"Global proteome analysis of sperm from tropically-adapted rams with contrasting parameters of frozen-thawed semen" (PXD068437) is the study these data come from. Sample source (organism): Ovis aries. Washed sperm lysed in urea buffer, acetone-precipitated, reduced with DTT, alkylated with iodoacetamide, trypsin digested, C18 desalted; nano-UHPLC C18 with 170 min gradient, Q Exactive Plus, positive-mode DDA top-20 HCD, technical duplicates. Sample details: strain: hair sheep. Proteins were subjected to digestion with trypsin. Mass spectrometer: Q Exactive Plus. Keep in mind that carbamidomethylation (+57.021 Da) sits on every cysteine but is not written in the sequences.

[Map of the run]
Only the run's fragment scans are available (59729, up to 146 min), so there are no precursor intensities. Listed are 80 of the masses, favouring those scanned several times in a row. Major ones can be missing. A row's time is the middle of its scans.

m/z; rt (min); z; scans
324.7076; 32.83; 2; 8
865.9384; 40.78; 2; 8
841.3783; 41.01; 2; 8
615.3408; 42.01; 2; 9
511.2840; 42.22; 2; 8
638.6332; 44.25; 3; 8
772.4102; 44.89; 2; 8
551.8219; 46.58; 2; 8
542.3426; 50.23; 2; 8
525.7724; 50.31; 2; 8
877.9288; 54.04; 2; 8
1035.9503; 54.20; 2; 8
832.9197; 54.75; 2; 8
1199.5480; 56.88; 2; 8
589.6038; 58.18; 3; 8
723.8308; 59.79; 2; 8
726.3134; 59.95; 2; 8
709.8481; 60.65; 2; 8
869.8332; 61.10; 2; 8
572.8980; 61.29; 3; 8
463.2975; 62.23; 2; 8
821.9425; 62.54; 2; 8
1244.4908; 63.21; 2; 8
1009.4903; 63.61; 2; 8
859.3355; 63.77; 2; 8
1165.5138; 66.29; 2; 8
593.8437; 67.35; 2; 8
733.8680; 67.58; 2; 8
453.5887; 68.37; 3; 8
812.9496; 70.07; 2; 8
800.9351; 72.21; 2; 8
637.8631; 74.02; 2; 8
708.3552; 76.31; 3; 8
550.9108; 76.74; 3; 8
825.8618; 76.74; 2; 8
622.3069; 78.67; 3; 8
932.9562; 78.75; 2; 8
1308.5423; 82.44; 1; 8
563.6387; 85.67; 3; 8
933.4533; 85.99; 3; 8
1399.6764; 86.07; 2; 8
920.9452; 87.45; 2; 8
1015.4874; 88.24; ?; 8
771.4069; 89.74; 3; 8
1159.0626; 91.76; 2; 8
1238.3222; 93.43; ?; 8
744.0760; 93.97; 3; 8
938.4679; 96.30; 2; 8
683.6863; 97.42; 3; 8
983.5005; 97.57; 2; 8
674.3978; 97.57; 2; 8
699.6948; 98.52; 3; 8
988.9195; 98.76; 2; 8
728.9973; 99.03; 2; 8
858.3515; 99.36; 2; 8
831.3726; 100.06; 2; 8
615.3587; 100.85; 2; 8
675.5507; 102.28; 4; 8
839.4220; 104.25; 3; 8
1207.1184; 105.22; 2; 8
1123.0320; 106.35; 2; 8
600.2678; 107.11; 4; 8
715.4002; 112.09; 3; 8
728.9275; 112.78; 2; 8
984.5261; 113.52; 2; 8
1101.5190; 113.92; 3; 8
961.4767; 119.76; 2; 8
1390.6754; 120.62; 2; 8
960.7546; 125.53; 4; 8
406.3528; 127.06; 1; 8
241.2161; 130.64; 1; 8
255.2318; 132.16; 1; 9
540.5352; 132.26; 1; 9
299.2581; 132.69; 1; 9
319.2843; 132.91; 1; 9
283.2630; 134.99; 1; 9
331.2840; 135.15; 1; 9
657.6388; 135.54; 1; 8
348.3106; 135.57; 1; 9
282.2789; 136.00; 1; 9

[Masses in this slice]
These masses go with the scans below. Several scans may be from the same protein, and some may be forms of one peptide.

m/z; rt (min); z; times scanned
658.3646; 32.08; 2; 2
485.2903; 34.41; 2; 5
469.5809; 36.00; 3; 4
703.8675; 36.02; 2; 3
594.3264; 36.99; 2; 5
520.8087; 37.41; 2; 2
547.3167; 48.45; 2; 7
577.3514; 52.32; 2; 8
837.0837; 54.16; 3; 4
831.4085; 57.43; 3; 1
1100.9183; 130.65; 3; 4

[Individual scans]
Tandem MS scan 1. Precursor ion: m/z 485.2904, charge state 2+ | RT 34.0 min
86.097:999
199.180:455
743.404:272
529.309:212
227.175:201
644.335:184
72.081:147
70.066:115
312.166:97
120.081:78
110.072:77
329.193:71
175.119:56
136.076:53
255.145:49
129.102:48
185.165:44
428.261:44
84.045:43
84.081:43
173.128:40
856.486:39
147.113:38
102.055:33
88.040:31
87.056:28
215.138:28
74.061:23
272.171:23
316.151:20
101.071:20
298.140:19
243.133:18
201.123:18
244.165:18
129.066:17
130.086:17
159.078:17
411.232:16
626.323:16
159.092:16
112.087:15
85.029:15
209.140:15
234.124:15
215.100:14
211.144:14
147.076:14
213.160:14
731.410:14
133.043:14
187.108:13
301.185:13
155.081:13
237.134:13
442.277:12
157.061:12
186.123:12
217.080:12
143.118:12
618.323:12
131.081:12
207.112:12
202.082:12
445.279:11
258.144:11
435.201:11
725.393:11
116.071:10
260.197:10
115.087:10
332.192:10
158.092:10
Proposed sequence: LLVDTVGPR
Conf.: 99%
Runners-up: none
Interpreted peaks: 175.12 y1 +R | 272.17 y2 +P | 329.19 y3 +G | 428.26 y4 +V | 529.31 y5 +T | 644.34 y6 +D | 743.40 y7 +V | 856.49 y8 +L | 227.18 b2 +LL | 158.09 y1-NH3 | 255.15 y2-NH3 | 312.17 y3-NH3 | 411.23 y4-NH3 | 626.32 y6-H2O | 725.39 y7-H2O | 199.18 a2 | 155.08 internal GP | 173.13 internal TV-CO | 185.17 internal LV-CO | 187.11 internal VD-CO | 201.12 internal TV | 213.16 internal LV | 215.10 internal VD | 217.08 internal DT | 258.14 internal TVG | 298.14 internal VDT-H2O | 316.15 internal VDT | 70.07 immonium P | 72.08 immonium V | 74.06 immonium T | 86.10 immonium L/I | 88.04 immonium D | 112.09 immonium R-NH3

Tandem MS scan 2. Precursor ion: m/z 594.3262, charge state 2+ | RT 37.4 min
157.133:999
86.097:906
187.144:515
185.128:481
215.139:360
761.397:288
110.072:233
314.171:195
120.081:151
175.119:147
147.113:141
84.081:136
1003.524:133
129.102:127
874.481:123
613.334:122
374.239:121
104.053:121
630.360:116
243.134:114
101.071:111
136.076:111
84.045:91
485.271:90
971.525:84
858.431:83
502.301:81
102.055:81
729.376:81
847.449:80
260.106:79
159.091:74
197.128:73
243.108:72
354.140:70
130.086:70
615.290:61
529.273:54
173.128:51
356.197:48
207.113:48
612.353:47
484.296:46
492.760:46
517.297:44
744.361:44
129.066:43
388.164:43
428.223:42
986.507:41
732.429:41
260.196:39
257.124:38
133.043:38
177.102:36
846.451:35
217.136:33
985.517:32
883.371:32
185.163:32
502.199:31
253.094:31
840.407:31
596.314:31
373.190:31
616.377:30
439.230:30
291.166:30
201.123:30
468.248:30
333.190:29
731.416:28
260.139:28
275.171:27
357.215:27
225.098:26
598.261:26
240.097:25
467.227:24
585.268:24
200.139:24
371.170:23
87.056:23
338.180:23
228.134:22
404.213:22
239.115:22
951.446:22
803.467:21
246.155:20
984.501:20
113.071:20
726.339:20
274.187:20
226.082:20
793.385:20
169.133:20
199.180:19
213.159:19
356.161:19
Proposed sequence: AIEIMQQNLK
Conf.: 99%
Runners-up: none
Interpreted peaks: 147.11 y1 +K | 260.20 y2 +L | 374.24 y3 +N | 502.30 y4 +Q | 630.36 y5 +Q | 761.40 y6 +M | 874.48 y7 +I | 1003.52 y8 +E | 185.13 b2 +AI | 314.17 b3 +E | 129.10 y1-H2O | 130.09 y1-NH3 | 357.22 y3-NH3 | 485.27 y4-NH3 | 613.33 y5-NH3 | 985.52 y8-H2O | 157.13 a2 | 200.14 internal NL-CO | 215.14 internal IE-CO | 228.13 internal NL | 243.11 internal QN | 243.13 internal IE | 257.12 internal QQ | 260.11 internal MQ | 371.17 internal QQN | 373.19 internal IMQ | 388.16 internal MQQ | 84.05 immonium E-H2O | 84.08 immonium K-NH3 | 86.10 immonium L/I | 87.06 immonium N | 101.07 immonium Q | 102.06 immonium E | 104.05 immonium M

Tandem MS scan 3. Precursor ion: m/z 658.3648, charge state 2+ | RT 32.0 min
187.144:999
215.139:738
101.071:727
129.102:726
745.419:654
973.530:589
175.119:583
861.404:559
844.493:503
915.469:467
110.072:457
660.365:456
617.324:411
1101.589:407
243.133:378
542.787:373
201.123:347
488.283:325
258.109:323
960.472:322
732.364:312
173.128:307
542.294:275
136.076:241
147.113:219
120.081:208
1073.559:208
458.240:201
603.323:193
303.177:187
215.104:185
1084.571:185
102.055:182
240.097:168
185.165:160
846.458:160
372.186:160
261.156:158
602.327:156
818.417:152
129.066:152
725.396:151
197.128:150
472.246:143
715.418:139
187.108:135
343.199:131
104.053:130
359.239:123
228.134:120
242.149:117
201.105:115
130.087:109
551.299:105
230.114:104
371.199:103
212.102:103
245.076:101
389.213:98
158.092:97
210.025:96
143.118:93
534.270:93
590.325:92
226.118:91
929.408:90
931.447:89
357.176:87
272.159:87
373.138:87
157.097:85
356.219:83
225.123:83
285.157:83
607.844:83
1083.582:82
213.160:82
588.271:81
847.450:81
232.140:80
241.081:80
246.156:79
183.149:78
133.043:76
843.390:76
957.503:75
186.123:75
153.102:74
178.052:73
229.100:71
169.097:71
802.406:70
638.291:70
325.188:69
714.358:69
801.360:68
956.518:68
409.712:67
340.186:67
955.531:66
Proposed sequence: TLQEVKEEIAR
Conf.: 99%
Runners-up: none
Interpreted peaks: 175.12 y1 +R | 246.16 y2 +A | 359.24 y3 +I | 488.28 y4 +E | 617.32 y5 +E | 745.42 y6 +K | 844.49 y7 +V | 973.53 y8 +E | 1101.59 y9 +Q | 551.30 y9++ | 607.84 y10++ +L | 215.14 b2 +TL | 343.20 b3 +Q | 158.09 y1-NH3 | 1083.58 y9-H2O | 1084.57 y9-NH3 | 542.29 y9-H2O++ | 542.79 y9-NH3++ | 197.13 b2-H2O | 325.19 b3-H2O | 187.14 a2 | 357.18 internal QEV | 101.07 immonium Q | 102.06 immonium E

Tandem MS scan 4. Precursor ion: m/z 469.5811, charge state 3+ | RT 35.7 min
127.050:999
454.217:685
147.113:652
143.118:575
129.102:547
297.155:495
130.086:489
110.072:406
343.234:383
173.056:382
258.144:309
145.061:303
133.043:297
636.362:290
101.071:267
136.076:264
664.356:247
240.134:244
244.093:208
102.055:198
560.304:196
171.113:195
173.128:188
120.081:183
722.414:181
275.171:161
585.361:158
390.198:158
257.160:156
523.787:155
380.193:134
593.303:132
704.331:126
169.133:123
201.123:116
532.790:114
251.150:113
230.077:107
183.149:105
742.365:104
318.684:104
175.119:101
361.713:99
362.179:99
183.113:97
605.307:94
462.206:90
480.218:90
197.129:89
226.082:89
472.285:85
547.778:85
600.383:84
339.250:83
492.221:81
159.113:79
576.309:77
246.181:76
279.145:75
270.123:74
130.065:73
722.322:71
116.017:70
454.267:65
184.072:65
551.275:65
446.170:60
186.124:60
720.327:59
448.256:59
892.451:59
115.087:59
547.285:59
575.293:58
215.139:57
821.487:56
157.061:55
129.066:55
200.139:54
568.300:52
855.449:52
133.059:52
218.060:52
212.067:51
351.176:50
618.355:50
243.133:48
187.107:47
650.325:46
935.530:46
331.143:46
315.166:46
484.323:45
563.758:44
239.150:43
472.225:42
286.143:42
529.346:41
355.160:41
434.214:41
Proposed sequence: GDGLENVHLEPVK
Conf.: 99%
Runners-up: none
Interpreted peaks: 147.11 y1 +K | 246.18 y2 +V | 343.23 y3 +P | 585.36 y5 +LE | 722.41 y6 +H | 361.71 y6++ | 821.49 y7 +V | 935.53 y8 +N | 532.79 y9++ +E | 173.06 b2 +GD | 230.08 b3 +G | 129.10 y1-H2O | 130.09 y1-NH3 | 454.27 y4-H2O | 523.79 y9-H2O++ | 212.07 b3-H2O | 145.06 a2 | 351.18 internal NVH | 362.18 internal HLE-H2O | 380.19 internal HLE | 480.22 internal ENVH | 102.06 immonium E | 110.07 immonium H

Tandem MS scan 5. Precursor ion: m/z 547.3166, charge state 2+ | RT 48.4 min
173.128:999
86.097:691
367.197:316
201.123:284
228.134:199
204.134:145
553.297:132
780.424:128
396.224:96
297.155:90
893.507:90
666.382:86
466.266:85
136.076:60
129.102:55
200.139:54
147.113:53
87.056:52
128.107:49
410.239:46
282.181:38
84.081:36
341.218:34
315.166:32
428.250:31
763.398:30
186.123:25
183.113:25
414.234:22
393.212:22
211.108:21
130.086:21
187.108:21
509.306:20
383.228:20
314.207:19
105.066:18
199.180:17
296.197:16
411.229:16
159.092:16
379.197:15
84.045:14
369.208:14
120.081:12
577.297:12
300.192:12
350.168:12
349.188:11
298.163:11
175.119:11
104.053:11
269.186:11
Proposed sequence: SIINLSVYGK
Conf.: 99%
Runners-up: none
Interpreted peaks: 147.11 y1 +K | 204.13 y2 +G | 367.20 y3 +Y | 466.27 y4 +V | 553.30 y5 +S | 666.38 y6 +L | 780.42 y7 +N | 893.51 y8 +I | 201.12 b2 +SI | 314.21 b3 +I | 428.25 b4 +N | 129.10 y1-H2O | 130.09 y1-NH3 | 186.12 y2-H2O | 187.11 y2-NH3 | 349.19 y3-H2O | 350.17 y3-NH3 | 763.40 y7-NH3 | 183.11 b2-H2O | 296.20 b3-H2O | 410.24 b4-H2O | 173.13 a2 | 200.14 internal IN-CO | 228.13 internal IN | 282.18 internal LSV-H2O | 297.16 internal NLS-H2O | 300.19 internal LSV | 315.17 internal NLS | 341.22 internal IIN | 414.23 internal NLSV | 84.08 immonium K-NH3 | 86.10 immonium L/I | 87.06 immonium N | 136.08 immonium Y

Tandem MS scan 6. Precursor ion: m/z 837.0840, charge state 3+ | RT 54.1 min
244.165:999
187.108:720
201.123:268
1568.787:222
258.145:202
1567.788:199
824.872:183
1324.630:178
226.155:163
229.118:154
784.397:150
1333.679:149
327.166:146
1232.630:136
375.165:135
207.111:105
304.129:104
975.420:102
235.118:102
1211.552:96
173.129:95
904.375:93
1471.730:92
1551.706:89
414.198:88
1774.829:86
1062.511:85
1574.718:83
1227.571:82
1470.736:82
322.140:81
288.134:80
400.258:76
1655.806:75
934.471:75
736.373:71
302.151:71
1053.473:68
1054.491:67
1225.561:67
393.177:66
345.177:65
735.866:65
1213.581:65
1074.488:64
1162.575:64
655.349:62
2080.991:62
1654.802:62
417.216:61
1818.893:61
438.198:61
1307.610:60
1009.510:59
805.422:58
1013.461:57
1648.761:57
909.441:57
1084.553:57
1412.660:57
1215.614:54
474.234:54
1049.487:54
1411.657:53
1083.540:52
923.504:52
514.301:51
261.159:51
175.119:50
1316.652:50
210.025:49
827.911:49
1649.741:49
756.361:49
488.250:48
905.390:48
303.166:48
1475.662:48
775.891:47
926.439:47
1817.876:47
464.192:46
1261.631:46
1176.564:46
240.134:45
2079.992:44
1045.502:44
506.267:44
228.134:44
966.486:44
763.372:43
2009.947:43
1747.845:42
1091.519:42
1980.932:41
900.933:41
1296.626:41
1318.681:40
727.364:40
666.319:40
Proposed sequence: SVASFSIYSPHTGIQEYQNGVPK
Conf.: 99%
Runners-up: none
Interpreted peaks: 244.17 y2 +PK | 400.26 y4 +GV | 514.30 y5 +N | 805.42 y7 +YQ | 934.47 y8 +E | 1062.51 y9 +Q | 1232.63 y11 +GI | 1333.68 y12 +T | 1470.74 y13 +H | 735.87 y13++ | 1567.79 y14 +P | 784.40 y14++ | 1654.80 y15 +S | 827.91 y15++ | 1817.88 y16 +Y | 909.44 y16++ | 1009.51 y18++ +SI | 187.11 b2 +SV | 258.15 b3 +A | 345.18 b4 +S | 1176.56 b11 | 226.16 y2-H2O | 1045.50 y9-NH3 | 1215.61 y11-NH3 | 727.36 y13-NH3++ | 775.89 y14-NH3++ | 900.93 y16-NH3++ | 240.13 b3-H2O | 327.17 b4-H2O | 474.23 b5-H2O | 173.13 internal SI-CO | 201.12 internal SI | 235.12 internal PH | 304.13 internal SFS-H2O | 322.14 internal SFS | 393.18 internal ASFS | 736.37 y13++ isotope | 1471.73 y13 isotope | 1568.79 y14 isotope | 1655.81 y15 isotope | 1818.89 y16 isotope

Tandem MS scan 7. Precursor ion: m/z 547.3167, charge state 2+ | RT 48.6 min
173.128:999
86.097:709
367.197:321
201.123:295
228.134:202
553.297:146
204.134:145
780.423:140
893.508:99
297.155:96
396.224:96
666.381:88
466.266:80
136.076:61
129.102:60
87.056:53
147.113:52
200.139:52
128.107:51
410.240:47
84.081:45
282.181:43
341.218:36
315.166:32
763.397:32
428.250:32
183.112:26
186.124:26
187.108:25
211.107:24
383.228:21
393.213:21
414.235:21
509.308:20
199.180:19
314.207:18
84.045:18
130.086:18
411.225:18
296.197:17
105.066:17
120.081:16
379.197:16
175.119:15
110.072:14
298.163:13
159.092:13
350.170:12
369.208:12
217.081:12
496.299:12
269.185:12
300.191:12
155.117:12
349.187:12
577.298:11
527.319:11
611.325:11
Same precursor as scan 5 and at about the same time. The peaks in common include scan 5's y1, y2, y3, y4, y5, y6, y7 and y8.
Proposed sequence: SIINLSVYGK
Conf.: 99%
Runners-up: none
Interpreted peaks: 147.11 y1 +K | 204.13 y2 +G | 367.20 y3 +Y | 466.27 y4 +V | 553.30 y5 +S | 666.38 y6 +L | 780.42 y7 +N | 893.51 y8 +I | 201.12 b2 +SI | 314.21 b3 +I | 428.25 b4 +N | 129.10 y1-H2O | 130.09 y1-NH3 | 186.12 y2-H2O | 187.11 y2-NH3 | 349.19 y3-H2O | 350.17 y3-NH3 | 763.40 y7-NH3 | 183.11 b2-H2O | 296.20 b3-H2O | 410.24 b4-H2O | 411.23 b4-NH3 | 173.13 a2 | 200.14 internal IN-CO | 228.13 internal IN | 282.18 internal LSV-H2O | 297.16 internal NLS-H2O | 300.19 internal LSV | 315.17 internal NLS | 341.22 internal IIN | 414.24 internal NLSV | 84.08 immonium K-NH3 | 86.10 immonium L/I | 87.06 immonium N | 136.08 immonium Y

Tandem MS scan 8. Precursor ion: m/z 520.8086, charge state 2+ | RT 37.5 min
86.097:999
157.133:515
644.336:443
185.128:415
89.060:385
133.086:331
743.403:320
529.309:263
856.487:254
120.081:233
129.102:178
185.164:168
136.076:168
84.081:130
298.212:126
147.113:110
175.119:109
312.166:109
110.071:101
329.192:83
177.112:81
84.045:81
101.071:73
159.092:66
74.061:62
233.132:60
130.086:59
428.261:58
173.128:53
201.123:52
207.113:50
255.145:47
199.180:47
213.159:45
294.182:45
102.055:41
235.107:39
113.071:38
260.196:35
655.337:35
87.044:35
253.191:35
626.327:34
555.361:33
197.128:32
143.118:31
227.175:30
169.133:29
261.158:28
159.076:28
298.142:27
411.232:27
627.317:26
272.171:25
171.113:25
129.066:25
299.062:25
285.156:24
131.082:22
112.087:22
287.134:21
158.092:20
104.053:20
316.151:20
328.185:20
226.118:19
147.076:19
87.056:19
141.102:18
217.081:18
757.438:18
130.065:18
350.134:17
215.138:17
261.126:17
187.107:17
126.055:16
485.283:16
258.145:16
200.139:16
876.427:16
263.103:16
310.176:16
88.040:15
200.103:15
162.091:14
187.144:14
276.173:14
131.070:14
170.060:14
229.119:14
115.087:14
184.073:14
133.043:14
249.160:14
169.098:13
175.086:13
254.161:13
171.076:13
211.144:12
Compared with scan 1, this peptide measures about 71.04 Da heavier. Shared peaks include scan 1's y1, y2, y3, y4, y5, y6, y7 and y8. Moved by the same mass: scan 1's b2 to 298.21 (b3 here).
Proposed sequence: ALLVDTVGPR
Conf.: 99%
Runners-up: none
Interpreted peaks: 175.12 y1 +R | 272.17 y2 +P | 329.19 y3 +G | 428.26 y4 +V | 529.31 y5 +T | 644.34 y6 +D | 743.40 y7 +V | 856.49 y8 +L | 185.13 b2 +AL | 298.21 b3 +L | 158.09 y1-NH3 | 254.16 y2-H2O | 255.15 y2-NH3 | 312.17 y3-NH3 | 411.23 y4-NH3 | 626.33 y6-H2O | 157.13 a2 | 173.13 internal TV-CO | 185.16 internal LV-CO | 199.18 internal LL-CO | 201.12 internal TV | 213.16 internal LV | 217.08 internal DT | 227.18 internal LL | 258.15 internal TVG | 316.15 internal VDT | 328.19 internal LVD | 74.06 immonium T | 86.10 immonium L/I | 88.04 immonium D | 112.09 immonium R-NH3

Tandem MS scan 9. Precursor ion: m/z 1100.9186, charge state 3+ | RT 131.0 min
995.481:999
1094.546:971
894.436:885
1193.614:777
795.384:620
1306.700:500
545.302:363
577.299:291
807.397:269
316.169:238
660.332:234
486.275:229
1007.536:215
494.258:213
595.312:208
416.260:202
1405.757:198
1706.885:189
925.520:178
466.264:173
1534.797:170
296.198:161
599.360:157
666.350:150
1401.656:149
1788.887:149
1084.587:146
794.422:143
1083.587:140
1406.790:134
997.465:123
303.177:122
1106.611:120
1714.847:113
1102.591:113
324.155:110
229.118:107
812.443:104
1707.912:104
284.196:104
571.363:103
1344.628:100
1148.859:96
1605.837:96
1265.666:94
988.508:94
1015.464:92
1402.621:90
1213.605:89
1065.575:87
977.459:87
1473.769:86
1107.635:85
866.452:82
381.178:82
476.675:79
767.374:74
Proposed sequence: MAILGLGSSIGTPPEGITAEVLVVTSFDELQR
Conf.: 99%
Runners-up: none
Interpreted peaks: 303.18 y2 +QR | 416.26 y3 +L | 545.30 y4 +E | 660.33 y5 +D | 807.40 y6 +F | 894.44 y7 +S | 995.48 y8 +T | 1094.55 y9 +V | 1193.61 y10 +V | 1306.70 y11 +L | 1405.76 y12 +V | 1534.80 y13 +E | 1605.84 y14 +A | 1706.89 y15 +T | 316.17 b3 +MAI | 486.28 b5 +LG | 599.36 b6 +L | 977.46 y8-H2O | 794.42 y14-H2O++ | 812.44 b9-H2O | 925.52 b10-H2O | 1083.59 b12-H2O | 571.36 a6 | 229.12 internal EV | 284.20 internal ILG | 324.16 internal PPE | 381.18 internal PPEG | 494.26 internal PPEGI | 595.31 internal PPEGIT | 1084.59 b12-H2O isotope

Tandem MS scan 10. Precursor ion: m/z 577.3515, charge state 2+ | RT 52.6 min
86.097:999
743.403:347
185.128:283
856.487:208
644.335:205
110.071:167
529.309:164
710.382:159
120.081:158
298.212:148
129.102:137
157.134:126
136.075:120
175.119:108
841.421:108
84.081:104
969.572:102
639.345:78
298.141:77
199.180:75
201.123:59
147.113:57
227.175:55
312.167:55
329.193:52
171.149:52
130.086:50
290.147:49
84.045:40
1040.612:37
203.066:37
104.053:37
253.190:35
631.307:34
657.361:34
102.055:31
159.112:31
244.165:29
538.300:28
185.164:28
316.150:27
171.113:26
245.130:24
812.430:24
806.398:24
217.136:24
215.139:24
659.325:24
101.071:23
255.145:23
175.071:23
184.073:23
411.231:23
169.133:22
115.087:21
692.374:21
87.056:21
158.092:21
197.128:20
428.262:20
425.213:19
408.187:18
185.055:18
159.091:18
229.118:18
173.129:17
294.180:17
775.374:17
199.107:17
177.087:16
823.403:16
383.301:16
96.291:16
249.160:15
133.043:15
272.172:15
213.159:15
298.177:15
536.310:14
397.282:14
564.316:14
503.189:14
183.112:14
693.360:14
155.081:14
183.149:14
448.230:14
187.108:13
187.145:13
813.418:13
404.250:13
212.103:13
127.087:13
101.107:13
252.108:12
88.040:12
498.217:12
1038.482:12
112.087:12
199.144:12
Relative to scan 8, the neutral mass is about 113.09 Da heavier. The peaks in common include scan 8's y1, y2, y3, y4, y5, y6, y7 and y8. Shifted by that mass: scan 8's b2 to 298.21 (b3 here).
Proposed sequence: LALLVDTVGPR
Conf.: 99%
Runners-up: none
Interpreted peaks: 175.12 y1 +R | 272.17 y2 +P | 329.19 y3 +G | 428.26 y4 +V | 529.31 y5 +T | 644.34 y6 +D | 743.40 y7 +V | 856.49 y8 +L | 969.57 y9 +L | 1040.61 y10 +A | 185.13 b2 +LA | 298.21 b3 +L | 158.09 y1-NH3 | 255.15 y2-NH3 | 312.17 y3-NH3 | 411.23 y4-NH3 | 157.13 a2 | 127.09 internal GP-CO | 155.08 internal GP | 173.13 internal TV-CO | 183.11 internal TV-H2O | 185.16 internal LV-CO | 199.18 internal LL-CO | 201.12 internal TV | 213.16 internal LV | 227.18 internal LL | 298.14 internal VDT-H2O | 316.15 internal VDT | 397.28 internal ALLV | 86.10 immonium L/I | 88.04 immonium D | 112.09 immonium R-NH3

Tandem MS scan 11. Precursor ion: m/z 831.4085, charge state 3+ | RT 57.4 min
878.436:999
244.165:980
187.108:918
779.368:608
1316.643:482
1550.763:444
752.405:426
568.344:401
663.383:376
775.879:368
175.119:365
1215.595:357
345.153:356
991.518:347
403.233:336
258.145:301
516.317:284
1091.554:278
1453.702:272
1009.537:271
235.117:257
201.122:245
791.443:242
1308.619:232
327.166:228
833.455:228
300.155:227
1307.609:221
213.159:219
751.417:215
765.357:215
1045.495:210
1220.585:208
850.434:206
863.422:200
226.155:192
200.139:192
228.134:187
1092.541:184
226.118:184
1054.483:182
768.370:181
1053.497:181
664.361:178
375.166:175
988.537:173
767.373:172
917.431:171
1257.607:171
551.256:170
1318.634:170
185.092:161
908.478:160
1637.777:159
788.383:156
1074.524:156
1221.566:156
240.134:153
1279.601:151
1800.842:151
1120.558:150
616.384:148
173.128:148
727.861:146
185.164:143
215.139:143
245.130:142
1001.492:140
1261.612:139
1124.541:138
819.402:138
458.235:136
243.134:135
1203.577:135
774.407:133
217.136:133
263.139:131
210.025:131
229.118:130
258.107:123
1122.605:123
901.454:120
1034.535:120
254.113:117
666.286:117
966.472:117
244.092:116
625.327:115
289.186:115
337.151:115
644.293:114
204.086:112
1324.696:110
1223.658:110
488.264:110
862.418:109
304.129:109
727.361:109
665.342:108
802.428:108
Proposed sequence: SVASFSIYSPHTGIQEYQ(-17.03)NGVPK
Conf.: 40%
Runners-up: SVASFSIYSPHTGIQEYQN(-17.03)GVPK (35%); none of these (25%)
Interpreted peaks, assuming the first: 244.17 y2 +PK | 625.33 y6 | 788.38 y7 +Y | 917.43 y8 +E | 1045.50 y9 +Q | 1215.60 y11 +GI | 1316.64 y12 +T | 1453.70 y13 +H | 727.36 y13++ | 1550.76 y14 +P | 775.88 y14++ | 1637.78 y15 +S | 819.40 y15++ | 1800.84 y16 +Y | 1074.52 y19++ +FSI | 187.11 b2 +SV | 258.15 b3 +A | 226.16 y2-H2O | 767.37 y14-NH3++ | 240.13 b3-H2O | 327.17 b4-H2O | 727.86 y13++ isotope

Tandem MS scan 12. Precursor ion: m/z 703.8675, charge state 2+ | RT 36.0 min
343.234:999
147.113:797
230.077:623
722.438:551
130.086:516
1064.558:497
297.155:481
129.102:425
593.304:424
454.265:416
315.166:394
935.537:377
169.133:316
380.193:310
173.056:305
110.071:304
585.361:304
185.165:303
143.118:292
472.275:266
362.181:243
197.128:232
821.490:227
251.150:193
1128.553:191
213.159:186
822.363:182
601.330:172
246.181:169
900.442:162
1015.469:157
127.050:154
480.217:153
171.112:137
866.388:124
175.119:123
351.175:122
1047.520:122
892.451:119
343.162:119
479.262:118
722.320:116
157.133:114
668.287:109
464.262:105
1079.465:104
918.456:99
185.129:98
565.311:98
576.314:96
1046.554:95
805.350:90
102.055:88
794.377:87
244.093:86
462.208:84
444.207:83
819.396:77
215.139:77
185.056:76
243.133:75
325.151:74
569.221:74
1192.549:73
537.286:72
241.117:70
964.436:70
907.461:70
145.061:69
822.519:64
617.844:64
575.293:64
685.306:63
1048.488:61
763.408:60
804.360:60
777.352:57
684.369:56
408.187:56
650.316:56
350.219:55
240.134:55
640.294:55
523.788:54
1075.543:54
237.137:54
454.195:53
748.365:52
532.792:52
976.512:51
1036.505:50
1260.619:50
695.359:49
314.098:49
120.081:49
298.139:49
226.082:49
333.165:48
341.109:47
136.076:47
Same neutral mass as scan 4, at another charge and at about the same time. Shared peaks include that scan's b3, y1, y2, y3, y5, y7, y8 and y9++.
Proposed sequence: GDGLENVHLEPVK
Conf.: 99%
Runners-up: none
Interpreted peaks: 147.11 y1 +K | 246.18 y2 +V | 343.23 y3 +P | 472.28 y4 +E | 585.36 y5 +L | 821.49 y7 +VH | 935.54 y8 +N | 532.79 y9++ +E | 617.84 y11++ +GL | 173.06 b2 +GD | 230.08 b3 +G | 343.16 b4 +L | 685.31 b7 +ENV | 822.36 b8 +H | 1260.62 b12 | 129.10 y1-H2O | 130.09 y1-NH3 | 454.27 y4-H2O | 1046.55 y9-H2O | 523.79 y9-H2O++ | 325.15 b4-H2O | 454.20 b5-H2O | 569.22 b6-NH3 | 668.29 b7-NH3 | 804.36 b8-H2O | 805.35 b8-NH3 | 145.06 a2 | 315.17 a4 | 794.38 a8 | 695.36 precursor-NH3++ | 143.12 internal GL-CO | 169.13 internal PV-CO | 171.11 internal GL | 197.13 internal PV | 215.14 internal LE-CO | 226.08 internal EN-H2O | 243.13 internal LE | 244.09 internal EN | 251.15 internal HL | 350.22 internal VHL | 351.18 internal NVH | 362.18 internal HLE-H2O | 380.19 internal HLE | 464.26 internal NVHL | 479.26 internal VHLE | 480.22 internal ENVH | 102.06 immonium E | 110.07 immonium H
Apparently also in the isolation window: VIIDSEM(+15.99)PLTDR (2+, m/z 702.86): 175.12 y1 | 213.16 b2 | 601.33 y5 | 748.37 y6 | 964.44 y8 | 1079.47 y9 | 1192.55 y10

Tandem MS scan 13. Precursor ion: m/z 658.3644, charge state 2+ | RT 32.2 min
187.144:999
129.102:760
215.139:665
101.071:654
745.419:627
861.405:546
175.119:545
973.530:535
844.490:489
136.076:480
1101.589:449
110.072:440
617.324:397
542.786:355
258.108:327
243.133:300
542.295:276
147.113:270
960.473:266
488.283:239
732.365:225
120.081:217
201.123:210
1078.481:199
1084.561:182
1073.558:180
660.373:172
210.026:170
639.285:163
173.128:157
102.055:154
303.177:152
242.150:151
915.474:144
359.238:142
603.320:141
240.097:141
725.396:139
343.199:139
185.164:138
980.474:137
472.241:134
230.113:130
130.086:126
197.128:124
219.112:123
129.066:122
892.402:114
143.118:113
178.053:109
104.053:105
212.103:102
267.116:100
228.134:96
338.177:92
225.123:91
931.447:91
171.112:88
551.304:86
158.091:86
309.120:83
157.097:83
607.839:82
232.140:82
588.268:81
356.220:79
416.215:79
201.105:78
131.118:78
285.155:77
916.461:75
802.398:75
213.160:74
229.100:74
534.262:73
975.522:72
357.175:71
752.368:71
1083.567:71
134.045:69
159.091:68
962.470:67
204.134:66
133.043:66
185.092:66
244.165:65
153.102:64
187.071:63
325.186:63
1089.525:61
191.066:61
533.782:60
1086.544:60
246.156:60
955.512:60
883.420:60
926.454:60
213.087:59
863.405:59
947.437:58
Same precursor as scan 3 and at about the same time. Recurring here: scan 3's y4, y5, y6, y7, y8, y9, y9++ and y10++.
Proposed sequence: TLQEVKEEIAR
Conf.: 99%
Runners-up: none
Interpreted peaks: 175.12 y1 +R | 246.16 y2 +A | 359.24 y3 +I | 488.28 y4 +E | 617.32 y5 +E | 745.42 y6 +K | 844.49 y7 +V | 973.53 y8 +E | 1101.59 y9 +Q | 551.30 y9++ | 607.84 y10++ +L | 215.14 b2 +TL | 343.20 b3 +Q | 472.24 b4 +E | 158.09 y1-NH3 | 955.51 y8-H2O | 1083.57 y9-H2O | 1084.56 y9-NH3 | 542.30 y9-H2O++ | 542.79 y9-NH3++ | 197.13 b2-H2O | 325.19 b3-H2O | 187.14 a2 | 357.18 internal QEV | 101.07 immonium Q | 102.06 immonium E

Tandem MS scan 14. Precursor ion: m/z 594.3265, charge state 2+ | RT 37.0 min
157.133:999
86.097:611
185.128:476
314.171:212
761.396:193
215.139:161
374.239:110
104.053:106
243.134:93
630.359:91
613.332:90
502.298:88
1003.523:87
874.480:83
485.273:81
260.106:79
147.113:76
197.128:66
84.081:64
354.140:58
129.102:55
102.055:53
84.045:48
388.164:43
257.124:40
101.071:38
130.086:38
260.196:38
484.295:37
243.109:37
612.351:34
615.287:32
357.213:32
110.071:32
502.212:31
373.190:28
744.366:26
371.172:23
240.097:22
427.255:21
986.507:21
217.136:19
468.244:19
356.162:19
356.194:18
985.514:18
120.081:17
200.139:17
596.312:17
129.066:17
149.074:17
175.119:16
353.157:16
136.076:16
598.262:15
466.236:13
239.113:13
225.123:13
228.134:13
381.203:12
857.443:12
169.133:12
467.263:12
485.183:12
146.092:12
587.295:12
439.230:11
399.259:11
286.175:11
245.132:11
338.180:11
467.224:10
The same precursor as scan 2 and at about the same time. The peaks in common include that scan's y1, y2, y3, y4, y5, y6, y7 and y8.
Proposed sequence: AIEIMQQNLK
Conf.: 99%
Runners-up: none
Interpreted peaks: 147.11 y1 +K | 260.20 y2 +L | 374.24 y3 +N | 502.30 y4 +Q | 630.36 y5 +Q | 761.40 y6 +M | 381.20 y6++ | 874.48 y7 +I | 1003.52 y8 +E | 185.13 b2 +AI | 314.17 b3 +E | 427.26 b4 +I | 129.10 y1-H2O | 130.09 y1-NH3 | 357.21 y3-NH3 | 485.27 y4-NH3 | 613.33 y5-NH3 | 744.37 y6-NH3 | 985.51 y8-H2O | 157.13 a2 | 286.18 a3 | 399.26 a4 | 200.14 internal NL-CO | 215.14 internal IE-CO | 217.14 internal IM-CO | 225.12 internal IE-H2O | 228.13 internal NL | 243.11 internal QN | 243.13 internal IE | 245.13 internal IM | 257.12 internal QQ | 260.11 internal MQ | 356.19 internal QNL | 373.19 internal IMQ | 388.16 internal MQQ | 84.05 immonium E-H2O | 84.08 immonium K-NH3 | 86.10 immonium L/I | 101.07 immonium Q | 102.06 immonium E | 104.05 immonium M

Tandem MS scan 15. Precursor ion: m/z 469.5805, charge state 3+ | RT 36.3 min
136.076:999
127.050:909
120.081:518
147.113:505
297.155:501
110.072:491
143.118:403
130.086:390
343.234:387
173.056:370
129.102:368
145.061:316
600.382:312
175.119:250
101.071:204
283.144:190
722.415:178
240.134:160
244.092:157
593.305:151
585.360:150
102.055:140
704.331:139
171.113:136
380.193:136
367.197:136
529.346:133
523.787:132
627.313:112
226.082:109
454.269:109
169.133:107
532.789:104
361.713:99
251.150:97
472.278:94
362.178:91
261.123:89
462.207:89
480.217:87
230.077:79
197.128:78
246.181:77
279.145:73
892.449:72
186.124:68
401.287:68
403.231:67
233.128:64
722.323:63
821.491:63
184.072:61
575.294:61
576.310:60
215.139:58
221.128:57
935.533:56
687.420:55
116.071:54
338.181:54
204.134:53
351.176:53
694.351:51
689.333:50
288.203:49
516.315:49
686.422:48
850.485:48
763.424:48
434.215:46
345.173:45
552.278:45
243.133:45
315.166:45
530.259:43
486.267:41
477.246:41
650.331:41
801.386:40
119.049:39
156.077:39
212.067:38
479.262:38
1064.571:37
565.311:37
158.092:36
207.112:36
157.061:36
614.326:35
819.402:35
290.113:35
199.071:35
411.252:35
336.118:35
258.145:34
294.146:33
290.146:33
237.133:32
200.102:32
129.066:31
The same neutral mass as scan 12, at another charge and at about the same time. Shared peaks include that scan's y1, y2, y3, y4, y5, y7, y8 and y9++.
Proposed sequence: GDGLENVHLEPVK
Conf.: 99%
Runners-up: none
Interpreted peaks: 147.11 y1 +K | 246.18 y2 +V | 343.23 y3 +P | 472.28 y4 +E | 585.36 y5 +L | 722.42 y6 +H | 361.71 y6++ | 821.49 y7 +V | 411.25 y7++ | 935.53 y8 +N | 1064.57 y9 +E | 532.79 y9++ | 173.06 b2 +GD | 230.08 b3 +G | 129.10 y1-H2O | 130.09 y1-NH3 | 454.27 y4-H2O | 523.79 y9-H2O++ | 212.07 b3-H2O | 145.06 a2 | 351.18 internal NVH | 380.19 internal HLE | 477.25 internal HLEP | 479.26 internal VHLE | 480.22 internal ENVH | 102.06 immonium E | 110.07 immonium H

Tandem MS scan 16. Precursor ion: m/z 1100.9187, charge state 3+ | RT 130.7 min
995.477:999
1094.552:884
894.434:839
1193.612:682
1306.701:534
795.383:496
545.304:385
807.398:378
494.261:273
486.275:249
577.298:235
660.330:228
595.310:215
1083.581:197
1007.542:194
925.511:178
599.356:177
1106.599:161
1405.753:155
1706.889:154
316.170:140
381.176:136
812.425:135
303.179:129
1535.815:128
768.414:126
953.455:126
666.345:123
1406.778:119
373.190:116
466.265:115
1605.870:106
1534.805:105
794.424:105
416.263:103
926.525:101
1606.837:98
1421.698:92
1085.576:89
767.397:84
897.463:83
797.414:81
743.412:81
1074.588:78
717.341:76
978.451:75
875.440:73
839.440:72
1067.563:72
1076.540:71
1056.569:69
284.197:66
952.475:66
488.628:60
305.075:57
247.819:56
Same precursor as scan 9 and at about the same time. Recurring here: that scan's y8, y9, y10, y11, y12, y13, y14 and y15.
Proposed sequence: MAILGLGSSIGTPPEGITAEVLVVTSFDELQR
Conf.: 99%
Runners-up: none
Interpreted peaks: 303.18 y2 +QR | 416.26 y3 +L | 545.30 y4 +E | 660.33 y5 +D | 807.40 y6 +F | 894.43 y7 +S | 995.48 y8 +T | 1094.55 y9 +V | 1193.61 y10 +V | 1306.70 y11 +L | 1405.75 y12 +V | 1534.81 y13 +E | 1605.87 y14 +A | 1706.89 y15 +T | 316.17 b3 +MAI | 486.28 b5 +LG | 599.36 b6 +L | 743.41 b8 +GS | 978.45 y8-NH3 | 1076.54 y9-H2O | 794.42 y14-H2O++ | 812.43 b9-H2O | 925.51 b10-H2O | 1083.58 b12-H2O | 284.20 internal ILG | 381.18 internal PPEG | 494.26 internal PPEGI | 595.31 internal PPEGIT | 1535.82 y13 isotope

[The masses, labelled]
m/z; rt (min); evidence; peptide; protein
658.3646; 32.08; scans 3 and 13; TLQEVKEEIAR; CPQ
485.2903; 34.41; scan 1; LLVDTVGPR; CPQ
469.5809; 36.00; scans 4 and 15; GDGLENVHLEPVK; CPQ
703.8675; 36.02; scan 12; GDGLENVHLEPVK; CPQ
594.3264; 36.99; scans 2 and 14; AIEIMQQNLK; CPQ
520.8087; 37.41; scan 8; ALLVDTVGPR; CPQ
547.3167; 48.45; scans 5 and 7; SIINLSVYGK; CPQ
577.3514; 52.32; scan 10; LALLVDTVGPR; CPQ
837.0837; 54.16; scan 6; SVASFSIYSPHTGIQEYQNGVPK; CPQ
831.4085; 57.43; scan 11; SVASFSIYSPHTGIQEYQ(-17.03)NGVPK (only a guess); CPQ, if the peptide is right
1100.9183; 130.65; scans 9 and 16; MAILGLGSSIGTPPEGITAEVLVVTSFDELQR; CPQ

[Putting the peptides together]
- Scans 1, 2, 3, 4, 5, 6, 7, 8, 9, 10, 12, 13, 14, 15 and 16: 9 peptides of Carboxypeptidase Q (CPQ, A0AC11ASC3). These scans cover residues 58-68, 75-84, 93-103, 113-135, 156-187 and 232-254 of its 498 residues. Scan 11 may belong here too.